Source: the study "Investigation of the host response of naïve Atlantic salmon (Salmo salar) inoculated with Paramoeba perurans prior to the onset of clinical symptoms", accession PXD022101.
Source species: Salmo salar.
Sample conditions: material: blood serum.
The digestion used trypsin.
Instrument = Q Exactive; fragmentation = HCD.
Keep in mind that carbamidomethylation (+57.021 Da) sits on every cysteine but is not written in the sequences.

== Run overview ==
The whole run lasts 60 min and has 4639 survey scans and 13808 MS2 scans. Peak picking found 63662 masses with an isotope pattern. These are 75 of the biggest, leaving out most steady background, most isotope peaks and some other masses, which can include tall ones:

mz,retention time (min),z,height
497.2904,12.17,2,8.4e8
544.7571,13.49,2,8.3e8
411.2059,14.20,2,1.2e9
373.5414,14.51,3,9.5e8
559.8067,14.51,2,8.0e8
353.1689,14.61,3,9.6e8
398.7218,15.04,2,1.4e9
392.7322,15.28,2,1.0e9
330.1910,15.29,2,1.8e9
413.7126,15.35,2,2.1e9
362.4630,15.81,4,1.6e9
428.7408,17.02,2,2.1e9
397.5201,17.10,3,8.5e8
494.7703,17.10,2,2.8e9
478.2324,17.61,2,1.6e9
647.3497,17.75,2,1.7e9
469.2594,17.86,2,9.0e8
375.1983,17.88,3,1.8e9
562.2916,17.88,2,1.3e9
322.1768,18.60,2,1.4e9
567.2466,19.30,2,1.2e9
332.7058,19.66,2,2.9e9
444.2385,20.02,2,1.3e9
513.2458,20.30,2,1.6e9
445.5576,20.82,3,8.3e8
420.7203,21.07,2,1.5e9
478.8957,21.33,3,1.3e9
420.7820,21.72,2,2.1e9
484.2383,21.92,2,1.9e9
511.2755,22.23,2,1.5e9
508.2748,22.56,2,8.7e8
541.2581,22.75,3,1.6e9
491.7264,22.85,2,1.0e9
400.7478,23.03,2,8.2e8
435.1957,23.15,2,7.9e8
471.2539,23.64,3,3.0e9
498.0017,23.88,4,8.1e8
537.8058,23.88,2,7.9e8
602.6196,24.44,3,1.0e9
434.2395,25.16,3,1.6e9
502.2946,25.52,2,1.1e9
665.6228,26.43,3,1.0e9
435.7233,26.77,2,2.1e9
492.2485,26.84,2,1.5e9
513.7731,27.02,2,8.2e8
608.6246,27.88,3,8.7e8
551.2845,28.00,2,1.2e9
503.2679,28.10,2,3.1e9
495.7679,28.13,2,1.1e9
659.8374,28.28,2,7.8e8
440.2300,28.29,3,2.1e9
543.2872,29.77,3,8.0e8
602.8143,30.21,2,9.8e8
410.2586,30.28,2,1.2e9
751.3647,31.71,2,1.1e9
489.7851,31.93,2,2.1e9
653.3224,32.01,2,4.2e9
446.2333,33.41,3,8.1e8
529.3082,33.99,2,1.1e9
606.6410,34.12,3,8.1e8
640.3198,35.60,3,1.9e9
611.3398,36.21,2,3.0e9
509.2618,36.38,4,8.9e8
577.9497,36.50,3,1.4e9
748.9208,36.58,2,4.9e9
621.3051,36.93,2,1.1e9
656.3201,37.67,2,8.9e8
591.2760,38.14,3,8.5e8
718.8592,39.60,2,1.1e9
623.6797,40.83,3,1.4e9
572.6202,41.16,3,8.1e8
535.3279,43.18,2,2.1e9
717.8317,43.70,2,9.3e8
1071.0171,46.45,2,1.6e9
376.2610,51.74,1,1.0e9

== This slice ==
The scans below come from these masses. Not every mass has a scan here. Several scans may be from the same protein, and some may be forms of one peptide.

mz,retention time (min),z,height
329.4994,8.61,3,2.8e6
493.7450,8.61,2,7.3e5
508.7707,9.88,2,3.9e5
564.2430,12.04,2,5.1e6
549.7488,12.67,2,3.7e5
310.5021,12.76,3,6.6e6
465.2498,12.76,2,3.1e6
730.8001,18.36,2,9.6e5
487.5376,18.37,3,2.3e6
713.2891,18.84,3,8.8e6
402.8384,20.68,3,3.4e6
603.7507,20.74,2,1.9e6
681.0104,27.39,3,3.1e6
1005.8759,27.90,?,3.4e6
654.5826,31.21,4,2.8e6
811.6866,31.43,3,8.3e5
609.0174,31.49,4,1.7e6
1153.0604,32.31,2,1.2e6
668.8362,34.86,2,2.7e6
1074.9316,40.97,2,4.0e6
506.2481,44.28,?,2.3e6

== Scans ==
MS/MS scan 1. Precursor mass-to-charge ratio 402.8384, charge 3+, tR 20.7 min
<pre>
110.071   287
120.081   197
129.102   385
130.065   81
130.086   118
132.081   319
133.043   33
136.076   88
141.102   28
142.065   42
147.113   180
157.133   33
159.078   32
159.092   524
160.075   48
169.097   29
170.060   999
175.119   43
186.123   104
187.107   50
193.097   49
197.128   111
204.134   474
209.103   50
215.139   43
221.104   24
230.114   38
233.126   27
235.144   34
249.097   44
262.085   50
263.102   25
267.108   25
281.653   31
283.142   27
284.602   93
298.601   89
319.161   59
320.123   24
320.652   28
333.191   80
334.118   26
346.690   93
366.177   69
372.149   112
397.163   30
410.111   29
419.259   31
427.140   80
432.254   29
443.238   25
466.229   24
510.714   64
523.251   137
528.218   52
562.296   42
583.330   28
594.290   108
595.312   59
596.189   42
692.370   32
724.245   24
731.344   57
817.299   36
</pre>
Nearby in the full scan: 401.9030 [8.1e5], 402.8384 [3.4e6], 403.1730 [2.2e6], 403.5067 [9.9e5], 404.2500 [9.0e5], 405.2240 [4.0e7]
Leading candidate: WCEHAGFDGK, 99%
Peak assignments:
<pre>
110.071   287 imm(H)
120.081   197 imm(F)
129.102   385 y1-H2O
130.065   81 n/a
130.086   118 y1-NH3
132.081   319 n/a
133.043   33 imm(C(cam))
136.076   88 n/a
141.102   28 n/a
142.065   42 n/a
147.113   180 y1
157.133   33 n/a
159.078   32 n/a
159.092   524 imm(W)
160.075   48 n/a
169.097   29 n/a
170.060   999 n/a
175.119   43 n/a
186.123   104 y2-H2O
187.107   50 y2-NH3
193.097   49 n/a
197.128   111 n/a
204.134   474 y2
209.103   50 n/a
215.139   43 n/a
221.104   24 n/a
230.114   38 n/a
233.126   27 n/a
235.144   34 n/a
249.097   44 n/a
262.085   50 n/a
263.102   25 n/a
267.108   25 n/a
281.653   31 n/a
283.142   27 n/a
284.602   93 n/a
298.601   89 n/a
319.161   59 y3
320.123   24 internal-GFD
320.652   28 n/a
333.191   80 n/a
334.118   26 n/a
346.690   93 n/a
366.177   69 y7 2+
372.149   112 n/a
397.163   30 precursor-NH3 3+
410.111   29 n/a
419.259   31 n/a
427.140   80 internal-CEH
432.254   29 n/a
443.238   25 n/a
466.229   24 y4
510.714   64 y9 2+
523.251   137 y5
528.218   52 n/a
562.296   42 n/a
583.330   28 n/a
594.290   108 y6
595.312   59 n/a
596.189   42 n/a
692.370   32 n/a
724.245   24 n/a
731.344   57 y7
817.299   36 n/a
</pre>

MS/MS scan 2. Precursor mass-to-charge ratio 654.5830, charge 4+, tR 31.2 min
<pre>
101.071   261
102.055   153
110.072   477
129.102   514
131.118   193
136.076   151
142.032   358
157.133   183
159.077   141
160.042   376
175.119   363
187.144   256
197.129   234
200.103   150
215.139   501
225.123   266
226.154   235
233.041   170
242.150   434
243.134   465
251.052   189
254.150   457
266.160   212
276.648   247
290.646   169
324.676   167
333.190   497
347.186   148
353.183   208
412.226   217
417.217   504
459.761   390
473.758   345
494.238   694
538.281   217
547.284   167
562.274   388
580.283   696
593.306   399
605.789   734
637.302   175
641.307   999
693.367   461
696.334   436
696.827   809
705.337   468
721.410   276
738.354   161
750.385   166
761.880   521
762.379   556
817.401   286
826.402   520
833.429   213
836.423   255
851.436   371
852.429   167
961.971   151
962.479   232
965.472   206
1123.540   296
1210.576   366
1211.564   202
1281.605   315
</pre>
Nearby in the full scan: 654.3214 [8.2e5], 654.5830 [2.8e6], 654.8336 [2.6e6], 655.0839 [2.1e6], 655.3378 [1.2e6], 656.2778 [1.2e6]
Leading candidate: HKGDAAIGTLELQASGTEDKVSMTR, 99%
Peak assignments:
<pre>
101.071   261 imm(Q)
102.055   153 imm(E)
110.072   477 imm(H)
129.102   514 n/a
131.118   193 n/a
136.076   151 n/a
142.032   358 n/a
157.133   183 n/a
159.077   141 internal-GT
160.042   376 n/a
175.119   363 y1
187.144   256 internal-TL-CO
197.129   234 internal-TL-H2O
200.103   150 internal-QA
215.139   501 internal-TL
225.123   266 internal-LE-H2O
226.154   235 n/a
233.041   170 n/a
242.150   434 internal-LQ
243.134   465 internal-LE
251.052   189 n/a
254.150   457 n/a
266.160   212 b2
276.648   247 n/a
290.646   169 b6 2+
324.676   167 n/a
333.190   497 n/a
347.186   148 b7 2+
353.183   208 n/a
412.226   217 n/a
417.217   504 b9-H2O 2+
459.761   390 n/a
473.758   345 b10-H2O 2+
494.238   694 y4
538.281   217 b11-H2O 2+
547.284   167 b11 2+
562.274   388 y10 2+
580.283   696 b6
593.306   399 y5
605.789   734 y11 2+
637.302   175 n/a
641.307   999 y12 2+
693.367   461 b7
696.334   436 y13-H2O 2+
696.827   809 y13-NH3 2+
705.337   468 y13 2+
721.410   276 n/a
738.354   161 n/a
750.385   166 b8
761.880   521 y14 2+
762.379   556 y14 2+ isotope
817.401   286 n/a
826.402   520 y15 2+
833.429   213 b9-H2O
836.423   255 y7
851.436   371 b9
852.429   167 n/a
961.971   151 y18 2+
962.479   232 y18 2+ isotope
965.472   206 y8
1123.540   296 y10
1210.576   366 y11
1211.564   202 n/a
1281.605   315 y12
</pre>

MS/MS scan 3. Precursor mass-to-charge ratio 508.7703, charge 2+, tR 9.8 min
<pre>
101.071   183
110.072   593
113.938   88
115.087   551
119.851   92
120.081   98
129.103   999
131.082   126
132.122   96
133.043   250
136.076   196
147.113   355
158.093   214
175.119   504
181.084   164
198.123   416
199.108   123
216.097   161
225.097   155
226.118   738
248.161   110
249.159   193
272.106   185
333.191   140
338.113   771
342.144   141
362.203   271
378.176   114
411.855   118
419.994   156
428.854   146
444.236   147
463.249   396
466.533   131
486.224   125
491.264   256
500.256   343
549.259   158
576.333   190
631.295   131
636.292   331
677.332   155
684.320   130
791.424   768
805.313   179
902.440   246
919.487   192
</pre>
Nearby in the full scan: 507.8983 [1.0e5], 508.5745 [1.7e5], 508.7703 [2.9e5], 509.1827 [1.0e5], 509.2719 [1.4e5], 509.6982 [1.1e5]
Leading candidate: PQSQLTNTK, 99%
Peak assignments:
<pre>
101.071   183 imm(Q)
110.072   593 n/a
113.938   88 n/a
115.087   551 n/a
119.851   92 n/a
120.081   98 n/a
129.103   999 y1-H2O
131.082   126 n/a
132.122   96 n/a
133.043   250 n/a
136.076   196 n/a
147.113   355 y1
158.093   214 n/a
175.119   504 n/a
181.084   164 n/a
198.123   416 a2
199.108   123 n/a
216.097   161 n/a
225.097   155 n/a
226.118   738 b2
248.161   110 y2
249.159   193 n/a
272.106   185 n/a
333.191   140 n/a
338.113   771 n/a
342.144   141 n/a
362.203   271 y3
378.176   114 n/a
411.855   118 n/a
419.994   156 n/a
428.854   146 n/a
444.236   147 n/a
463.249   396 y4
466.533   131 n/a
486.224   125 n/a
491.264   256 n/a
500.256   343 precursor-NH3 2+
549.259   158 n/a
576.333   190 y5
631.295   131 n/a
636.292   331 n/a
677.332   155 n/a
684.320   130 n/a
791.424   768 y7
805.313   179 n/a
902.440   246 n/a
919.487   192 y8
</pre>

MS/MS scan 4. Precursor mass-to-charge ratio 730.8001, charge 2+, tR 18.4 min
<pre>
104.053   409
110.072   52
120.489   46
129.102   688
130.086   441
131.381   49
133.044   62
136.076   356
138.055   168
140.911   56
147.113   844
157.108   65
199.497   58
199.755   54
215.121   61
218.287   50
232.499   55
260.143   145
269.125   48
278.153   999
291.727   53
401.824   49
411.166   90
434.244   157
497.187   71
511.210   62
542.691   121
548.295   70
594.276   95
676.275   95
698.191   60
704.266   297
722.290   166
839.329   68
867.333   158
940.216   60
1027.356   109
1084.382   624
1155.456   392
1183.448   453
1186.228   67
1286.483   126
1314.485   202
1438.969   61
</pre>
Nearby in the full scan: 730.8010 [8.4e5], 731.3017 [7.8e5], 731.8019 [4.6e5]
Leading candidate: RECEEYCGVMK, 99%
Peak assignments:
<pre>
104.053   409 imm(M)
110.072   52 n/a
120.489   46 n/a
129.102   688 y1-H2O
130.086   441 y1-NH3
131.381   49 n/a
133.044   62 imm(C(cam))
136.076   356 imm(Y)
138.055   168 n/a
140.911   56 n/a
147.113   844 y1
157.108   65 n/a
199.497   58 n/a
199.755   54 n/a
215.121   61 n/a
218.287   50 n/a
232.499   55 n/a
260.143   145 y2-H2O
269.125   48 b2-NH3
278.153   999 y2
291.727   53 n/a
401.824   49 n/a
411.166   90 n/a
434.244   157 y4
497.187   71 n/a
511.210   62 n/a
542.691   121 b8 2+
548.295   70 n/a
594.276   95 y5
676.275   95 a5
698.191   60 n/a
704.266   297 b5
722.290   166 precursor-NH3 2+
839.329   68 a6
867.333   158 b6
940.216   60 n/a
1027.356   109 b7
1084.382   624 b8
1155.456   392 a9
1183.448   453 b9
1186.228   67 n/a
1286.483   126 y10-H2O
1314.485   202 b10
1438.969   61 n/a
</pre>

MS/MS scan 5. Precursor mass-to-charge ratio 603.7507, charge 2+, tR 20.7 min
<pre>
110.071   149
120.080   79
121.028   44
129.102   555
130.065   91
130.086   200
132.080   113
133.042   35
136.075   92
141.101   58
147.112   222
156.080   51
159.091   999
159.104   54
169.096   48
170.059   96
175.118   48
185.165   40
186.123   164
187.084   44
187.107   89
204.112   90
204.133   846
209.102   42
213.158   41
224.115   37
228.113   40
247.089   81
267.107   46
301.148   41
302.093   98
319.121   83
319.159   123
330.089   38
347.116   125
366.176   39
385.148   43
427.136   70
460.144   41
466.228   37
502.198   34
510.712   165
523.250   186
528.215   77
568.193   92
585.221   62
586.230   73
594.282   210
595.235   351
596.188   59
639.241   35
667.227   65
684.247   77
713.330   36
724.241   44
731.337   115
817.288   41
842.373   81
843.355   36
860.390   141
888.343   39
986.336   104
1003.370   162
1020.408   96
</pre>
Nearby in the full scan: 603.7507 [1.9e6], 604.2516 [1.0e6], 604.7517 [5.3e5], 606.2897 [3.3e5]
The same neutral mass as scan 1, in a different charge state and at about the same time. Shared peaks include scan 1's y2, y3, y4, y5, y6, y7, y7 2+ and y9 2+.
Leading candidate: WCEHAGFDGK, 99%
Peak assignments:
<pre>
110.071   149 imm(H)
120.080   79 imm(F)
121.028   44 n/a
129.102   555 y1-H2O
130.065   91 n/a
130.086   200 y1-NH3
132.080   113 n/a
133.042   35 imm(C(cam))
136.075   92 n/a
141.101   58 n/a
147.112   222 y1
156.080   51 n/a
159.091   999 imm(W)
159.104   54 n/a
169.096   48 n/a
170.059   96 n/a
175.118   48 n/a
185.165   40 n/a
186.123   164 y2-H2O
187.084   44 n/a
187.107   89 y2-NH3
204.112   90 n/a
204.133   846 y2
209.102   42 internal-HA
213.158   41 n/a
224.115   37 n/a
228.113   40 n/a
247.089   81 n/a
267.107   46 internal-EH
301.148   41 y3-H2O
302.093   98 n/a
319.121   83 a2
319.159   123 y3
330.089   38 n/a
347.116   125 b2
366.176   39 y7 2+
385.148   43 n/a
427.136   70 internal-CEH
460.144   41 n/a
466.228   37 y4
502.198   34 n/a
510.712   165 y9 2+
523.250   186 y5
528.215   77 n/a
568.193   92 n/a
585.221   62 n/a
586.230   73 n/a
594.282   210 y6
595.235   351 precursor-NH3 2+
596.188   59 n/a
639.241   35 n/a
667.227   65 n/a
684.247   77 b5
713.330   36 y7-H2O
724.241   44 n/a
731.337   115 y7
817.288   41 n/a
842.373   81 y8-H2O
843.355   36 y8-NH3
860.390   141 y8
888.343   39 b7
986.336   104 n/a
1003.370   162 b8
1020.408   96 y9
</pre>

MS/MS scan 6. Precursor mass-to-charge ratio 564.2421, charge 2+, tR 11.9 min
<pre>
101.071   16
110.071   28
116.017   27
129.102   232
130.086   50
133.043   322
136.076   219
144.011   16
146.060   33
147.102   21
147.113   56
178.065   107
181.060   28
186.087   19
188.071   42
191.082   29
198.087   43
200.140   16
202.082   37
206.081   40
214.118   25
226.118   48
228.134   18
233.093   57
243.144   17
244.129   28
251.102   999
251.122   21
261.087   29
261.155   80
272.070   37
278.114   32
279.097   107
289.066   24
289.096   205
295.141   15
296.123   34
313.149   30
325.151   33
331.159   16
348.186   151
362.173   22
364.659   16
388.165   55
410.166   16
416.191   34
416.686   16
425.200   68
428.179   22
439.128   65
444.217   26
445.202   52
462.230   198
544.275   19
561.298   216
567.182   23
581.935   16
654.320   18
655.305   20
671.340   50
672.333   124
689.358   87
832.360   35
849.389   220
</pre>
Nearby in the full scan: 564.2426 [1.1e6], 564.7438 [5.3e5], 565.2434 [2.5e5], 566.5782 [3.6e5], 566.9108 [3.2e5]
Leading candidate: DYCQVNSNK, 99%
Peak assignments:
<pre>
101.071   16 imm(Q)
110.071   28 n/a
116.017   27 n/a
129.102   232 y1-H2O
130.086   50 y1-NH3
133.043   322 imm(C(cam))
136.076   219 imm(Y)
144.011   16 n/a
146.060   33 n/a
147.102   21 n/a
147.113   56 y1
178.065   107 n/a
181.060   28 n/a
186.087   19 n/a
188.071   42 n/a
191.082   29 n/a
198.087   43 n/a
200.140   16 internal-QV-CO
202.082   37 internal-NS
206.081   40 n/a
214.118   25 internal-VN
226.118   48 n/a
228.134   18 internal-QV
233.093   57 n/a
243.144   17 y2-H2O
244.129   28 y2-NH3
251.102   999 a2
251.122   21 n/a
261.087   29 b2-H2O
261.155   80 y2
272.070   37 n/a
278.114   32 n/a
279.097   107 b2
289.066   24 n/a
289.096   205 internal-CQ
295.141   15 n/a
296.123   34 n/a
313.149   30 n/a
325.151   33 n/a
331.159   16 y3-NH3
348.186   151 y3
362.173   22 n/a
364.659   16 n/a
388.165   55 internal-CQV
410.166   16 n/a
416.191   34 y7-H2O 2+
416.686   16 y7-NH3 2+
425.200   68 y7 2+
428.179   22 n/a
439.128   65 b3
444.217   26 y4-H2O
445.202   52 y4-NH3
462.230   198 y4
544.275   19 y5-NH3
561.298   216 y5
567.182   23 b4
581.935   16 n/a
654.320   18 n/a
655.305   20 n/a
671.340   50 y6-H2O
672.333   124 y6-NH3
689.358   87 y6
832.360   35 y7-NH3
849.389   220 y7
</pre>

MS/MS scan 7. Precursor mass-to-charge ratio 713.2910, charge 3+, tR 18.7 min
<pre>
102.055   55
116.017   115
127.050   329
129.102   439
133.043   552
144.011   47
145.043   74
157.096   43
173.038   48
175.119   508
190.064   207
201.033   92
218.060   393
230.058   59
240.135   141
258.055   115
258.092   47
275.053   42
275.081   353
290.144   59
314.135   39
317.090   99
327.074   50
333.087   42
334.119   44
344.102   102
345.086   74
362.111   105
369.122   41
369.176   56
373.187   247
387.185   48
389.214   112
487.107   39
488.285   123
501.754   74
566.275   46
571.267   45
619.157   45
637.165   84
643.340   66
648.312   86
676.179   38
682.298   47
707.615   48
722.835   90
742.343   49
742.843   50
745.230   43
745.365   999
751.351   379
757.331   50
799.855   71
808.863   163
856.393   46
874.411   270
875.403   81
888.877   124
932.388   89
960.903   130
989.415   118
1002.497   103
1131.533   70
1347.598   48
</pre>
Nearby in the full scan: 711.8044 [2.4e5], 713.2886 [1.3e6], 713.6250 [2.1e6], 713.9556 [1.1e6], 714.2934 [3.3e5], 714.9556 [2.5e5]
Leading candidate: CGGSCDGPSEEKEPCVVDR, 99%
Peak assignments:
<pre>
102.055   55 imm(E)
116.017   115 n/a
127.050   329 n/a
129.102   439 n/a
133.043   552 a1
144.011   47 n/a
145.043   74 n/a
157.096   43 n/a
173.038   48 n/a
175.119   508 y1
190.064   207 a2
201.033   92 n/a
218.060   393 b2
230.058   59 n/a
240.135   141 n/a
258.055   115 n/a
258.092   47 internal-PC
275.053   42 n/a
275.081   353 b3
290.144   59 y2
314.135   39 internal-PSE
317.090   99 n/a
327.074   50 n/a
333.087   42 internal-CDG
334.119   44 a4
344.102   102 b4-H2O
345.086   74 n/a
362.111   105 b4
369.122   41 n/a
369.176   56 internal-EEK-H2O
373.187   247 y6 2+
387.185   48 internal-EEK
389.214   112 y3
487.107   39 n/a
488.285   123 y4
501.754   74 y8 2+
566.275   46 y9 2+
571.267   45 internal-PSEEK
619.157   45 b6-H2O
637.165   84 b6
643.340   66 n/a
648.312   86 y5
676.179   38 b7-H2O
682.298   47 n/a
707.615   48 precursor-NH3 3+
722.835   90 y12 2+
742.343   49 y13-H2O 2+
742.843   50 y13-NH3 2+
745.230   43 n/a
745.365   999 y6
751.351   379 y13 2+
757.331   50 n/a
799.855   71 y14-H2O 2+
808.863   163 y14 2+
856.393   46 y7-H2O
874.411   270 y7
875.403   81 n/a
888.877   124 y15 2+
932.388   89 y16 2+
960.903   130 y17 2+
989.415   118 y18 2+
1002.497   103 y8
1131.533   70 y9
1347.598   48 y11
</pre>

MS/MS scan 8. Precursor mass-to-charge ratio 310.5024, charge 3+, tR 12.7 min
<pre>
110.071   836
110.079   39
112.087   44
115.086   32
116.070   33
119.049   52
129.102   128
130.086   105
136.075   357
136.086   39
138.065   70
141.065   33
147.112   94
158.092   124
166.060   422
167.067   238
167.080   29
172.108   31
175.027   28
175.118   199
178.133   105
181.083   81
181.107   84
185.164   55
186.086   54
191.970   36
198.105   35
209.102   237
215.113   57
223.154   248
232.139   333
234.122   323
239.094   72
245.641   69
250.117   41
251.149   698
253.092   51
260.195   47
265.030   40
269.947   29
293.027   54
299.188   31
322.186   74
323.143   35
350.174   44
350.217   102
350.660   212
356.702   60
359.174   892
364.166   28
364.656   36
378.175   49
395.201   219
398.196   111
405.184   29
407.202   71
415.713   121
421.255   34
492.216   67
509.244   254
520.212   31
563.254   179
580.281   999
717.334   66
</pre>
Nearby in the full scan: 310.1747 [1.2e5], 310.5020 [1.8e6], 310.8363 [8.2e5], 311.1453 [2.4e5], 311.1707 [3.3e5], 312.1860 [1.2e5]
Leading candidate: VLHANYGR, 99%
Peak assignments:
<pre>
110.071   836 imm(H)
110.079   39 n/a
112.087   44 imm(R-NH3)
115.086   32 n/a
116.070   33 n/a
119.049   52 n/a
129.102   128 n/a
130.086   105 n/a
136.075   357 imm(Y)
136.086   39 n/a
138.065   70 n/a
141.065   33 n/a
147.112   94 n/a
158.092   124 y1-NH3
166.060   422 n/a
167.067   238 n/a
167.080   29 n/a
172.108   31 n/a
175.027   28 n/a
175.118   199 y1
178.133   105 n/a
181.083   81 n/a
181.107   84 internal-HA-CO
185.164   55 a2
186.086   54 internal-AN
191.970   36 n/a
198.105   35 y3 2+
209.102   237 internal-HA
215.113   57 y2-NH3
223.154   248 internal-LH-CO
232.139   333 y2
234.122   323 n/a
239.094   72 n/a
245.641   69 n/a
250.117   41 n/a
251.149   698 internal-LH
253.092   51 n/a
260.195   47 n/a
265.030   40 n/a
269.947   29 n/a
293.027   54 n/a
299.188   31 n/a
322.186   74 internal-LHA
323.143   35 internal-HAN
350.174   44 n/a
350.217   102 b3
350.660   212 y6-NH3 2+
356.702   60 n/a
359.174   892 y6 2+
364.166   28 n/a
364.656   36 n/a
378.175   49 y3-NH3
395.201   219 y3
398.196   111 n/a
405.184   29 n/a
407.202   71 y7-NH3 2+
415.713   121 y7 2+
421.255   34 b4
492.216   67 y4-NH3
509.244   254 y4
520.212   31 n/a
563.254   179 y5-NH3
580.281   999 y5
717.334   66 y6
</pre>

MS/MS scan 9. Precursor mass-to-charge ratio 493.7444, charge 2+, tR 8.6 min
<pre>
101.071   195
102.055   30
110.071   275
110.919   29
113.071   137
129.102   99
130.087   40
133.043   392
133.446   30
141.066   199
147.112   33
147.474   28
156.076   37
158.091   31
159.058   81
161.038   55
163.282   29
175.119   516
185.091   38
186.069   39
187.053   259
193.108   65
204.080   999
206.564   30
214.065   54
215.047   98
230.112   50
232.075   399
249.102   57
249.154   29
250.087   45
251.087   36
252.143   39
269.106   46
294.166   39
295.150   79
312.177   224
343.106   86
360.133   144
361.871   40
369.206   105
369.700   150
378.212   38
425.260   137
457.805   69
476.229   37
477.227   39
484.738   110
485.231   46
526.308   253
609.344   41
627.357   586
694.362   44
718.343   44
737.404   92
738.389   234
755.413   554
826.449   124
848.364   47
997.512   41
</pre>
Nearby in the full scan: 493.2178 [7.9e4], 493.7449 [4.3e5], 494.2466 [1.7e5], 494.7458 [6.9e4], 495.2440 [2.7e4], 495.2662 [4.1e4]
Leading candidate: CAQTTIHR, 99%
Peak assignments:
<pre>
101.071   195 imm(Q)
102.055   30 n/a
110.071   275 imm(H)
110.919   29 n/a
113.071   137 n/a
129.102   99 n/a
130.087   40 n/a
133.043   392 a1
133.446   30 n/a
141.066   199 n/a
147.112   33 n/a
147.474   28 n/a
156.076   37 n/a
158.091   31 y1-NH3
159.058   81 n/a
161.038   55 n/a
163.282   29 n/a
175.119   516 y1
185.091   38 n/a
186.069   39 n/a
187.053   259 n/a
193.108   65 n/a
204.080   999 a2
206.564   30 n/a
214.065   54 b2-H2O
215.047   98 n/a
230.112   50 internal-QT
232.075   399 b2
249.102   57 n/a
249.154   29 n/a
250.087   45 n/a
251.087   36 n/a
252.143   39 n/a
269.106   46 n/a
294.166   39 y2-H2O
295.150   79 y2-NH3
312.177   224 y2
343.106   86 b3-NH3
360.133   144 b3
361.871   40 n/a
369.206   105 y6-H2O 2+
369.700   150 y6-NH3 2+
378.212   38 y6 2+
425.260   137 y3
457.805   69 n/a
476.229   37 n/a
477.227   39 n/a
484.738   110 precursor-H2O 2+
485.231   46 precursor-NH3 2+
526.308   253 y4
609.344   41 y5-H2O
627.357   586 y5
694.362   44 n/a
718.343   44 n/a
737.404   92 y6-H2O
738.389   234 y6-NH3
755.413   554 y6
826.449   124 y7
848.364   47 n/a
997.512   41 n/a
</pre>

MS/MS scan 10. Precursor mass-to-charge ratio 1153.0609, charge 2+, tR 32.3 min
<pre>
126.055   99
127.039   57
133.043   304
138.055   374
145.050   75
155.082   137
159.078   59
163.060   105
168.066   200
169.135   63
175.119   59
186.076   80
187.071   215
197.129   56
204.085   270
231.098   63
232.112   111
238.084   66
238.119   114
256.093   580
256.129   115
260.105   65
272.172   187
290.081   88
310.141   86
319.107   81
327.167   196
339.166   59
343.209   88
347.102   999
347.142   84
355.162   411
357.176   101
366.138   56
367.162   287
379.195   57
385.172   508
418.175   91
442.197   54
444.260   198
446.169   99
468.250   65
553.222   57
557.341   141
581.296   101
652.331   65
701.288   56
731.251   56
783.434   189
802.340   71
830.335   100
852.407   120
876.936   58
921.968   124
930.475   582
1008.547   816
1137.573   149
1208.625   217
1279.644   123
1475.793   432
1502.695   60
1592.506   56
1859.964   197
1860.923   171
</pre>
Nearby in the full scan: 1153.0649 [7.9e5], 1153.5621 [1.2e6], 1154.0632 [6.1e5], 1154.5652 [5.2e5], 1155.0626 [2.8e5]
Leading candidate: GECVPGTEPVAAEPQPEITAPR, 99%
Peak assignments:
<pre>
126.055   99 n/a
127.039   57 n/a
133.043   304 imm(C(cam))
138.055   374 n/a
145.050   75 n/a
155.082   137 internal-PG
159.078   59 a2
163.060   105 n/a
168.066   200 n/a
169.135   63 internal-VP-CO
175.119   59 y1
186.076   80 n/a
187.071   215 b2
197.129   56 internal-VP
204.085   270 n/a
231.098   63 internal-TE
232.112   111 internal-CV-CO
238.084   66 n/a
238.119   114 internal-PGT-H2O
256.093   580 n/a
256.129   115 internal-PGT
260.105   65 internal-CV
272.172   187 y2
290.081   88 internal-EC
310.141   86 n/a
319.107   81 a3
327.167   196 n/a
339.166   59 n/a
343.209   88 y3
347.102   999 b3
347.142   84 n/a
355.162   411 internal-EPQ
357.176   101 n/a
366.138   56 n/a
367.162   287 n/a
379.195   57 n/a
385.172   508 internal-PGTE
418.175   91 a4
442.197   54 n/a
444.260   198 y4
446.169   99 b4
468.250   65 n/a
553.222   57 n/a
557.341   141 y5
581.296   101 internal-PGTEPV
652.331   65 n/a
701.288   56 b7
731.251   56 n/a
783.434   189 y7
802.340   71 a8
830.335   100 b8
852.407   120 n/a
876.936   58 n/a
921.968   124 y18-NH3 2+
930.475   582 y18 2+
1008.547   816 y9
1137.573   149 n/a
1208.625   217 y11
1279.644   123 n/a
1475.793   432 y14
1502.695   60 n/a
1592.506   56 n/a
1859.964   197 y18
1860.923   171 n/a
</pre>

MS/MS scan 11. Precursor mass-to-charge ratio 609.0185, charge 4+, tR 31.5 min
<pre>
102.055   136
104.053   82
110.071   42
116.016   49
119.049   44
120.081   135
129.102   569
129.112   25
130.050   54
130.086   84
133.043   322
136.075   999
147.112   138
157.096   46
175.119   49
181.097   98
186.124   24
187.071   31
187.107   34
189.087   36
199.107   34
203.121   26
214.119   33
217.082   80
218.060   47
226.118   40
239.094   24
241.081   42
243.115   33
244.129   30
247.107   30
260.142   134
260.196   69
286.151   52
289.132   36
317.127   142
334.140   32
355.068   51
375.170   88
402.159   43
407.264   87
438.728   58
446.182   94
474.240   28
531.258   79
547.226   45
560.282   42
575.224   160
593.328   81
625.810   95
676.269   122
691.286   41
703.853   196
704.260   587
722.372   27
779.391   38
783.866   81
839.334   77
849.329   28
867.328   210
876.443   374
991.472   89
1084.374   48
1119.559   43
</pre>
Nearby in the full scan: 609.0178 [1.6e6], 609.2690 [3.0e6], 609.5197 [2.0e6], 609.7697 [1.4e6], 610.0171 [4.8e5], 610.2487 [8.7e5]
Compared with scan 4, the neutral mass is about 972.46 Da heavier. Shared peaks include scan 4's b5, b6, b8 and y1.
Leading candidate: RECEEYCGVMKDPGEGEFLK, 99%
Peak assignments:
<pre>
102.055   136 imm(E)
104.053   82 imm(M)
110.071   42 n/a
116.016   49 n/a
119.049   44 n/a
120.081   135 imm(F)
129.102   569 y1-H2O
129.112   25 a1
130.050   54 n/a
130.086   84 y1-NH3
133.043   322 imm(C(cam))
136.075   999 imm(Y)
147.112   138 y1
157.096   46 internal-GV
175.119   49 n/a
181.097   98 n/a
186.124   24 n/a
187.071   31 internal-GE
187.107   34 n/a
189.087   36 n/a
199.107   34 n/a
203.121   26 n/a
214.119   33 n/a
217.082   80 n/a
218.060   47 internal-CG
226.118   40 n/a
239.094   24 n/a
241.081   42 n/a
243.115   33 n/a
244.129   30 internal-KD
247.107   30 n/a
260.142   134 y4-NH3 2+
260.196   69 y2
286.151   52 b2
289.132   36 n/a
317.127   142 internal-CGV
334.140   32 internal-GEF
355.068   51 n/a
375.170   88 internal-MKD
402.159   43 n/a
407.264   87 y3
438.728   58 y8 2+
446.182   94 b3
474.240   28 internal-VMKD
531.258   79 n/a
547.226   45 a4
560.282   42 y10 2+
575.224   160 b4
593.328   81 y5
625.810   95 y11 2+
676.269   122 b17 3+
691.286   41 n/a
703.853   196 y13 2+
704.260   587 b5
722.372   27 y6
779.391   38 y7
783.866   81 y14 2+
839.334   77 a6
849.329   28 n/a
867.328   210 b6
876.443   374 y8
991.472   89 y9
1084.374   48 b8
1119.559   43 y10
</pre>

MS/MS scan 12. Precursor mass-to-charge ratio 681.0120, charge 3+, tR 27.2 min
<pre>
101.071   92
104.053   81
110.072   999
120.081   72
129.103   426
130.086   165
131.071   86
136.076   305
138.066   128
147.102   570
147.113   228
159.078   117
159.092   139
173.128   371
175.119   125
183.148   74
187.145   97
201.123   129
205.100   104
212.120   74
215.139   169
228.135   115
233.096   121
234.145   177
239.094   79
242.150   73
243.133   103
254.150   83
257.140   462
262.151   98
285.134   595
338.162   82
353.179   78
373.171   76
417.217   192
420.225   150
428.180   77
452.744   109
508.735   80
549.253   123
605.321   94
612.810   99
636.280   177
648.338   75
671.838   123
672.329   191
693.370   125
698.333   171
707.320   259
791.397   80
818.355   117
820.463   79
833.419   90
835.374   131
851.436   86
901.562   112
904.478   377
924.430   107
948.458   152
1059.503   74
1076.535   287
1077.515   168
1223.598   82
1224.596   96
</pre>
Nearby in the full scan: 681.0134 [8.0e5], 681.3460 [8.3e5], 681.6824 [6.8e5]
Compared with scan 2, the neutral mass is about 574.29 Da lighter. The peaks in common include scan 2's b7 and b9. Moved by the same mass: scan 2's y10 to 549.25 (y5 here), y11 to 636.28 (y6 here), y12 to 707.32 (y7 here).
Leading candidate: HKGDAAIGTLELQASGTEDK, 90%
Peak assignments:
<pre>
101.071   92 imm(Q)
104.053   81 n/a
110.072   999 imm(H)
120.081   72 n/a
129.103   426 y1-H2O
130.086   165 y1-NH3
131.071   86 n/a
136.076   305 n/a
138.066   128 n/a
147.102   570 n/a
147.113   228 y1
159.078   117 n/a
159.092   139 n/a
173.128   371 n/a
175.119   125 n/a
183.148   74 n/a
187.145   97 n/a
201.123   129 n/a
205.100   104 n/a
212.120   74 n/a
215.139   169 n/a
228.135   115 n/a
233.096   121 n/a
234.145   177 n/a
239.094   79 n/a
242.150   73 internal-AIG
243.133   103 n/a
254.150   83 n/a
257.140   462 n/a
262.151   98 n/a
285.134   595 n/a
338.162   82 n/a
353.179   78 n/a
373.171   76 y3-H2O
417.217   192 b9-H2O 2+
420.225   150 n/a
428.180   77 n/a
452.744   109 n/a
508.735   80 n/a
549.253   123 y5
605.321   94 n/a
612.810   99 n/a
636.280   177 y6
648.338   75 n/a
671.838   123 n/a
672.329   191 n/a
693.370   125 b7
698.333   171 n/a
707.320   259 y7
791.397   80 n/a
818.355   117 y8-NH3
820.463   79 n/a
833.419   90 b9-H2O
835.374   131 y8
851.436   86 b9
901.562   112 n/a
904.478   377 n/a
924.430   107 n/a
948.458   152 y9
1059.503   74 y10-H2O
1076.535   287 b11-NH3
1077.515   168 y10
1223.598   82 n/a
1224.596   96 n/a
</pre>

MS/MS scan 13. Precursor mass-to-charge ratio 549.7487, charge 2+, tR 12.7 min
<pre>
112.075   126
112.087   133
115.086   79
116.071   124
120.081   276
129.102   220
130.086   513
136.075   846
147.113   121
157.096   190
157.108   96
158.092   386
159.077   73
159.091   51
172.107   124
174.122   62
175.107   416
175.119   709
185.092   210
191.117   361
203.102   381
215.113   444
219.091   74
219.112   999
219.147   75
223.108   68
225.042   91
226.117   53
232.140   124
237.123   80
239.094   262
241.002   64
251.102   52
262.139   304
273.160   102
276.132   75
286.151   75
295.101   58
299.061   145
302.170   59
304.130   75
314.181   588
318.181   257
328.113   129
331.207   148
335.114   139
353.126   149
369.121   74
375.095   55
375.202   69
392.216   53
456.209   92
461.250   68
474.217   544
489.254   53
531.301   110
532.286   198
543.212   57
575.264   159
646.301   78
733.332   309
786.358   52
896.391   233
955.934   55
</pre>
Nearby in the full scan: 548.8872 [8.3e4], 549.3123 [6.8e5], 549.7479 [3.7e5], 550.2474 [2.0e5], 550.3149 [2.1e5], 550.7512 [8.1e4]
Leading candidate: TTYSATPDDK, 99%
Peak assignments:
<pre>
112.075   126 n/a
112.087   133 n/a
115.086   79 n/a
116.071   124 n/a
120.081   276 n/a
129.102   220 y1-H2O
130.086   513 y1-NH3
136.075   846 imm(Y)
147.113   121 y1
157.096   190 n/a
157.108   96 n/a
158.092   386 n/a
159.077   73 n/a
159.091   51 n/a
172.107   124 n/a
174.122   62 n/a
175.107   416 a2
175.119   709 n/a
185.092   210 b2-H2O
191.117   361 n/a
203.102   381 b2
215.113   444 n/a
219.091   74 n/a
219.112   999 n/a
219.147   75 n/a
223.108   68 n/a
225.042   91 n/a
226.117   53 n/a
232.140   124 n/a
237.123   80 n/a
239.094   262 n/a
241.002   64 n/a
251.102   52 n/a
262.139   304 y2
273.160   102 n/a
276.132   75 n/a
286.151   75 n/a
295.101   58 n/a
299.061   145 n/a
302.170   59 n/a
304.130   75 n/a
314.181   588 n/a
318.181   257 n/a
328.113   129 internal-PDD
331.207   148 n/a
335.114   139 n/a
353.126   149 n/a
369.121   74 n/a
375.095   55 n/a
375.202   69 n/a
392.216   53 n/a
456.209   92 y4-H2O
461.250   68 n/a
474.217   544 y4
489.254   53 n/a
531.301   110 n/a
532.286   198 n/a
543.212   57 n/a
575.264   159 y5
646.301   78 y6
733.332   309 y7
786.358   52 n/a
896.391   233 y8
955.934   55 n/a
</pre>

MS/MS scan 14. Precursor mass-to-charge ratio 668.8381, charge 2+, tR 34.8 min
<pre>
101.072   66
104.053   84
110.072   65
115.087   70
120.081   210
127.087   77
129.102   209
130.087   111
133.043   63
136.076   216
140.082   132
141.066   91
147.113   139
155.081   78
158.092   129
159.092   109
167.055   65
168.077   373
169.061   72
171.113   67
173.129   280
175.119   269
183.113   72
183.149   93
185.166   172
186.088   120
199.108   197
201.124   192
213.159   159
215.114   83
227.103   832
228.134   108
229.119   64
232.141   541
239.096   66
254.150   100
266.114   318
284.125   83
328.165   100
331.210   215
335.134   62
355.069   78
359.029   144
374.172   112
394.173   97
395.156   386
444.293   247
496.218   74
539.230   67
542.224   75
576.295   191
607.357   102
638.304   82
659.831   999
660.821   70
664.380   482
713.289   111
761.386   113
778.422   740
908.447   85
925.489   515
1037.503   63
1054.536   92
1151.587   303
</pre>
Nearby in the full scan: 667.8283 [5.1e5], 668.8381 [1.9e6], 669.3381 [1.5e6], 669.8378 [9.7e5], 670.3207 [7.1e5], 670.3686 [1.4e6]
Leading candidate: QGPEFNGYLVGR, 99%
Peak assignments:
<pre>
101.072   66 a1
104.053   84 n/a
110.072   65 n/a
115.087   70 n/a
120.081   210 imm(F)
127.087   77 internal-GP-CO
129.102   209 n/a
130.087   111 n/a
133.043   63 n/a
136.076   216 imm(Y)
140.082   132 n/a
141.066   91 n/a
147.113   139 n/a
155.081   78 internal-GP
158.092   129 a2
159.092   109 n/a
167.055   65 n/a
168.077   373 b2-H2O
169.061   72 b2-NH3
171.113   67 n/a
173.129   280 n/a
175.119   269 y1
183.113   72 n/a
183.149   93 n/a
185.166   172 internal-LV-CO
186.088   120 b2
199.108   197 internal-PE-CO
201.124   192 n/a
213.159   159 internal-LV
215.114   83 y2-NH3
227.103   832 internal-PE
228.134   108 n/a
229.119   64 n/a
232.141   541 y2
239.096   66 n/a
254.150   100 n/a
266.114   318 b3-NH3
284.125   83 internal-GPE
328.165   100 n/a
331.210   215 y3
335.134   62 internal-NGY
355.069   78 n/a
359.029   144 n/a
374.172   112 internal-PEF
394.173   97 b4-H2O
395.156   386 b4-NH3
444.293   247 y4
496.218   74 n/a
539.230   67 n/a
542.224   75 b5-NH3
576.295   191 y10 2+
607.357   102 y5
638.304   82 n/a
659.831   999 precursor-H2O 2+
660.821   70 n/a
664.380   482 y6
713.289   111 b7-NH3
761.386   113 n/a
778.422   740 y7
908.447   85 n/a
925.489   515 y8
1037.503   63 y9-NH3
1054.536   92 y9
1151.587   303 y10
</pre>

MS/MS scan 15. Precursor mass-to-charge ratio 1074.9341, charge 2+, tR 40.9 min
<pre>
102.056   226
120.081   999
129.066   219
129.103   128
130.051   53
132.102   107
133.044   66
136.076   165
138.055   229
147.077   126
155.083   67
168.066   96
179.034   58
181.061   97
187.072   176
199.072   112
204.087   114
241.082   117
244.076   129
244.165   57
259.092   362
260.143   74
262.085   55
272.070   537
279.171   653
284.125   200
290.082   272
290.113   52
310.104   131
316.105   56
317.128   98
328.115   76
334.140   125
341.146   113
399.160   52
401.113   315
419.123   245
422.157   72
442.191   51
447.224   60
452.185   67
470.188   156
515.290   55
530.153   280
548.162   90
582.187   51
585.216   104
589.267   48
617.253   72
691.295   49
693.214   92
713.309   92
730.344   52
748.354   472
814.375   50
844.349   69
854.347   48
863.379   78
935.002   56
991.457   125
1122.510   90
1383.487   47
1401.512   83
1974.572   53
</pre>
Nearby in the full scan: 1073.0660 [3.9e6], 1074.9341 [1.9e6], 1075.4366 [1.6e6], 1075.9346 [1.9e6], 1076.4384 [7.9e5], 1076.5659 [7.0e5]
Leading candidate: ECEEYCGVMKDPGEGEFL, 99%
Peak assignments:
<pre>
102.056   226 a1
120.081   999 imm(F)
129.066   219 n/a
129.103   128 n/a
130.051   53 n/a
132.102   107 y1
133.044   66 imm(C(cam))
136.076   165 imm(Y)
138.055   229 n/a
147.077   126 n/a
155.083   67 internal-PG
168.066   96 n/a
179.034   58 n/a
181.061   97 n/a
187.072   176 internal-GE
199.072   112 n/a
204.087   114 n/a
241.082   117 internal-EE-H2O
244.076   129 n/a
244.165   57 n/a
259.092   362 internal-EE
260.143   74 internal-MK
262.085   55 a2
272.070   537 b2-H2O
279.171   653 y2
284.125   200 internal-PGE
290.082   272 b2
290.113   52 n/a
310.104   131 n/a
316.105   56 n/a
317.128   98 internal-CGV
328.115   76 n/a
334.140   125 internal-GEF
341.146   113 internal-PGEG
399.160   52 n/a
401.113   315 b3-H2O
419.123   245 b3
422.157   72 internal-EEY
442.191   51 n/a
447.224   60 y4-H2O
452.185   67 n/a
470.188   156 internal-PGEGE
515.290   55 n/a
530.153   280 b4-H2O
548.162   90 b4
582.187   51 internal-CEEY
585.216   104 n/a
589.267   48 n/a
617.253   72 internal-PGEGEF
691.295   49 n/a
693.214   92 b5-H2O
713.309   92 n/a
730.344   52 y7-H2O
748.354   472 y7
814.375   50 n/a
844.349   69 n/a
854.347   48 n/a
863.379   78 y8
935.002   56 n/a
991.457   125 y9
1122.510   90 y10
1383.487   47 b11-H2O
1401.512   83 b11
1974.572   53 n/a
</pre>

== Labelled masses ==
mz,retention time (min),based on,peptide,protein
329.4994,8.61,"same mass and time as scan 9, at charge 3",CAQTTIHR,Properdin-like (A0A1S3MDI6)
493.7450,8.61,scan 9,CAQTTIHR,Properdin-like (A0A1S3MDI6)
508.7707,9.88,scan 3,PQSQLTNTK,L-rhamnose-binding lectin CSL1 isoform X1 (A0A1S3SC33)
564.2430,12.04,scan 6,DYCQVNSNK,Protein AMBP (A0A1S3LTS1)
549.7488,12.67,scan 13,TTYSATPDDK,cpn1
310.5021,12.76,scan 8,VLHANYGR,L-rhamnose-binding lectin CSL1 isoform X1 (A0A1S3SC33)
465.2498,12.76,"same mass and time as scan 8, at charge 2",VLHANYGR,L-rhamnose-binding lectin CSL1 isoform X1 (A0A1S3SC33)
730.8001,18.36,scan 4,RECEEYCGVMK,Protein AMBP (A0A1S3LTS1)
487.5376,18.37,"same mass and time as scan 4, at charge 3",RECEEYCGVMK,Protein AMBP (A0A1S3LTS1)
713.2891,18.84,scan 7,CGGSCDGPSEEKEPCVVDR,Properdin-like (A0A1S3MDI6)
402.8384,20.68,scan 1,WCEHAGFDGK,Properdin-like (A0A1S3MDI6)
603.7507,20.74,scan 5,WCEHAGFDGK,Properdin-like (A0A1S3MDI6)
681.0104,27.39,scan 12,HKGDAAIGTLELQASGTEDK,Protein AMBP (A0A1S3LTS1)
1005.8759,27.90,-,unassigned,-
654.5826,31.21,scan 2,HKGDAAIGTLELQASGTEDKVSMTR,Protein AMBP (A0A1S3LTS1)
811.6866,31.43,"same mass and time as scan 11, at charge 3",RECEEYCGVMKDPGEGEFLK,Protein AMBP (A0A1S3LTS1)
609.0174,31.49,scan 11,RECEEYCGVMKDPGEGEFLK,Protein AMBP (A0A1S3LTS1)
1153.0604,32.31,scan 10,GECVPGTEPVAAEPQPEITAPR,Protein AMBP (A0A1S3LTS1)
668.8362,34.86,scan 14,QGPEFNGYLVGR,cpn1
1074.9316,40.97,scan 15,ECEEYCGVMKDPGEGEFL,Protein AMBP (A0A1S3LTS1)
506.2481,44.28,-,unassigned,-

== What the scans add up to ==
- Scans 1, 5, 7 and 9: 3 peptides of Properdin-like (LOC106572045, A0A1S3MDI6). These scans cover residues 101-108, 163-181 and 342-351 of its 449 residues.
- Scans 2, 4, 6, 10, 11, 12 and 15: 7 peptides of Protein AMBP (LOC100136563, A0A1S3LTS1). These scans cover residues 58-82, 185-206, 322-330 and 335-354 of its 356 residues.
- Scans 3 and 8: 2 peptides of L-rhamnose-binding lectin CSL1 isoform X1 (LOC106608489, A0A1S3SC33). These scans cover residues 170-178 and 249-256 of its 325 residues.
- Scans 13 and 14: 2 peptides of Carboxypeptidase N catalytic chain isoform X1 (cpn1, A0ABM3DG83). These scans cover residues 144-155 and 262-271 of its 468 residues.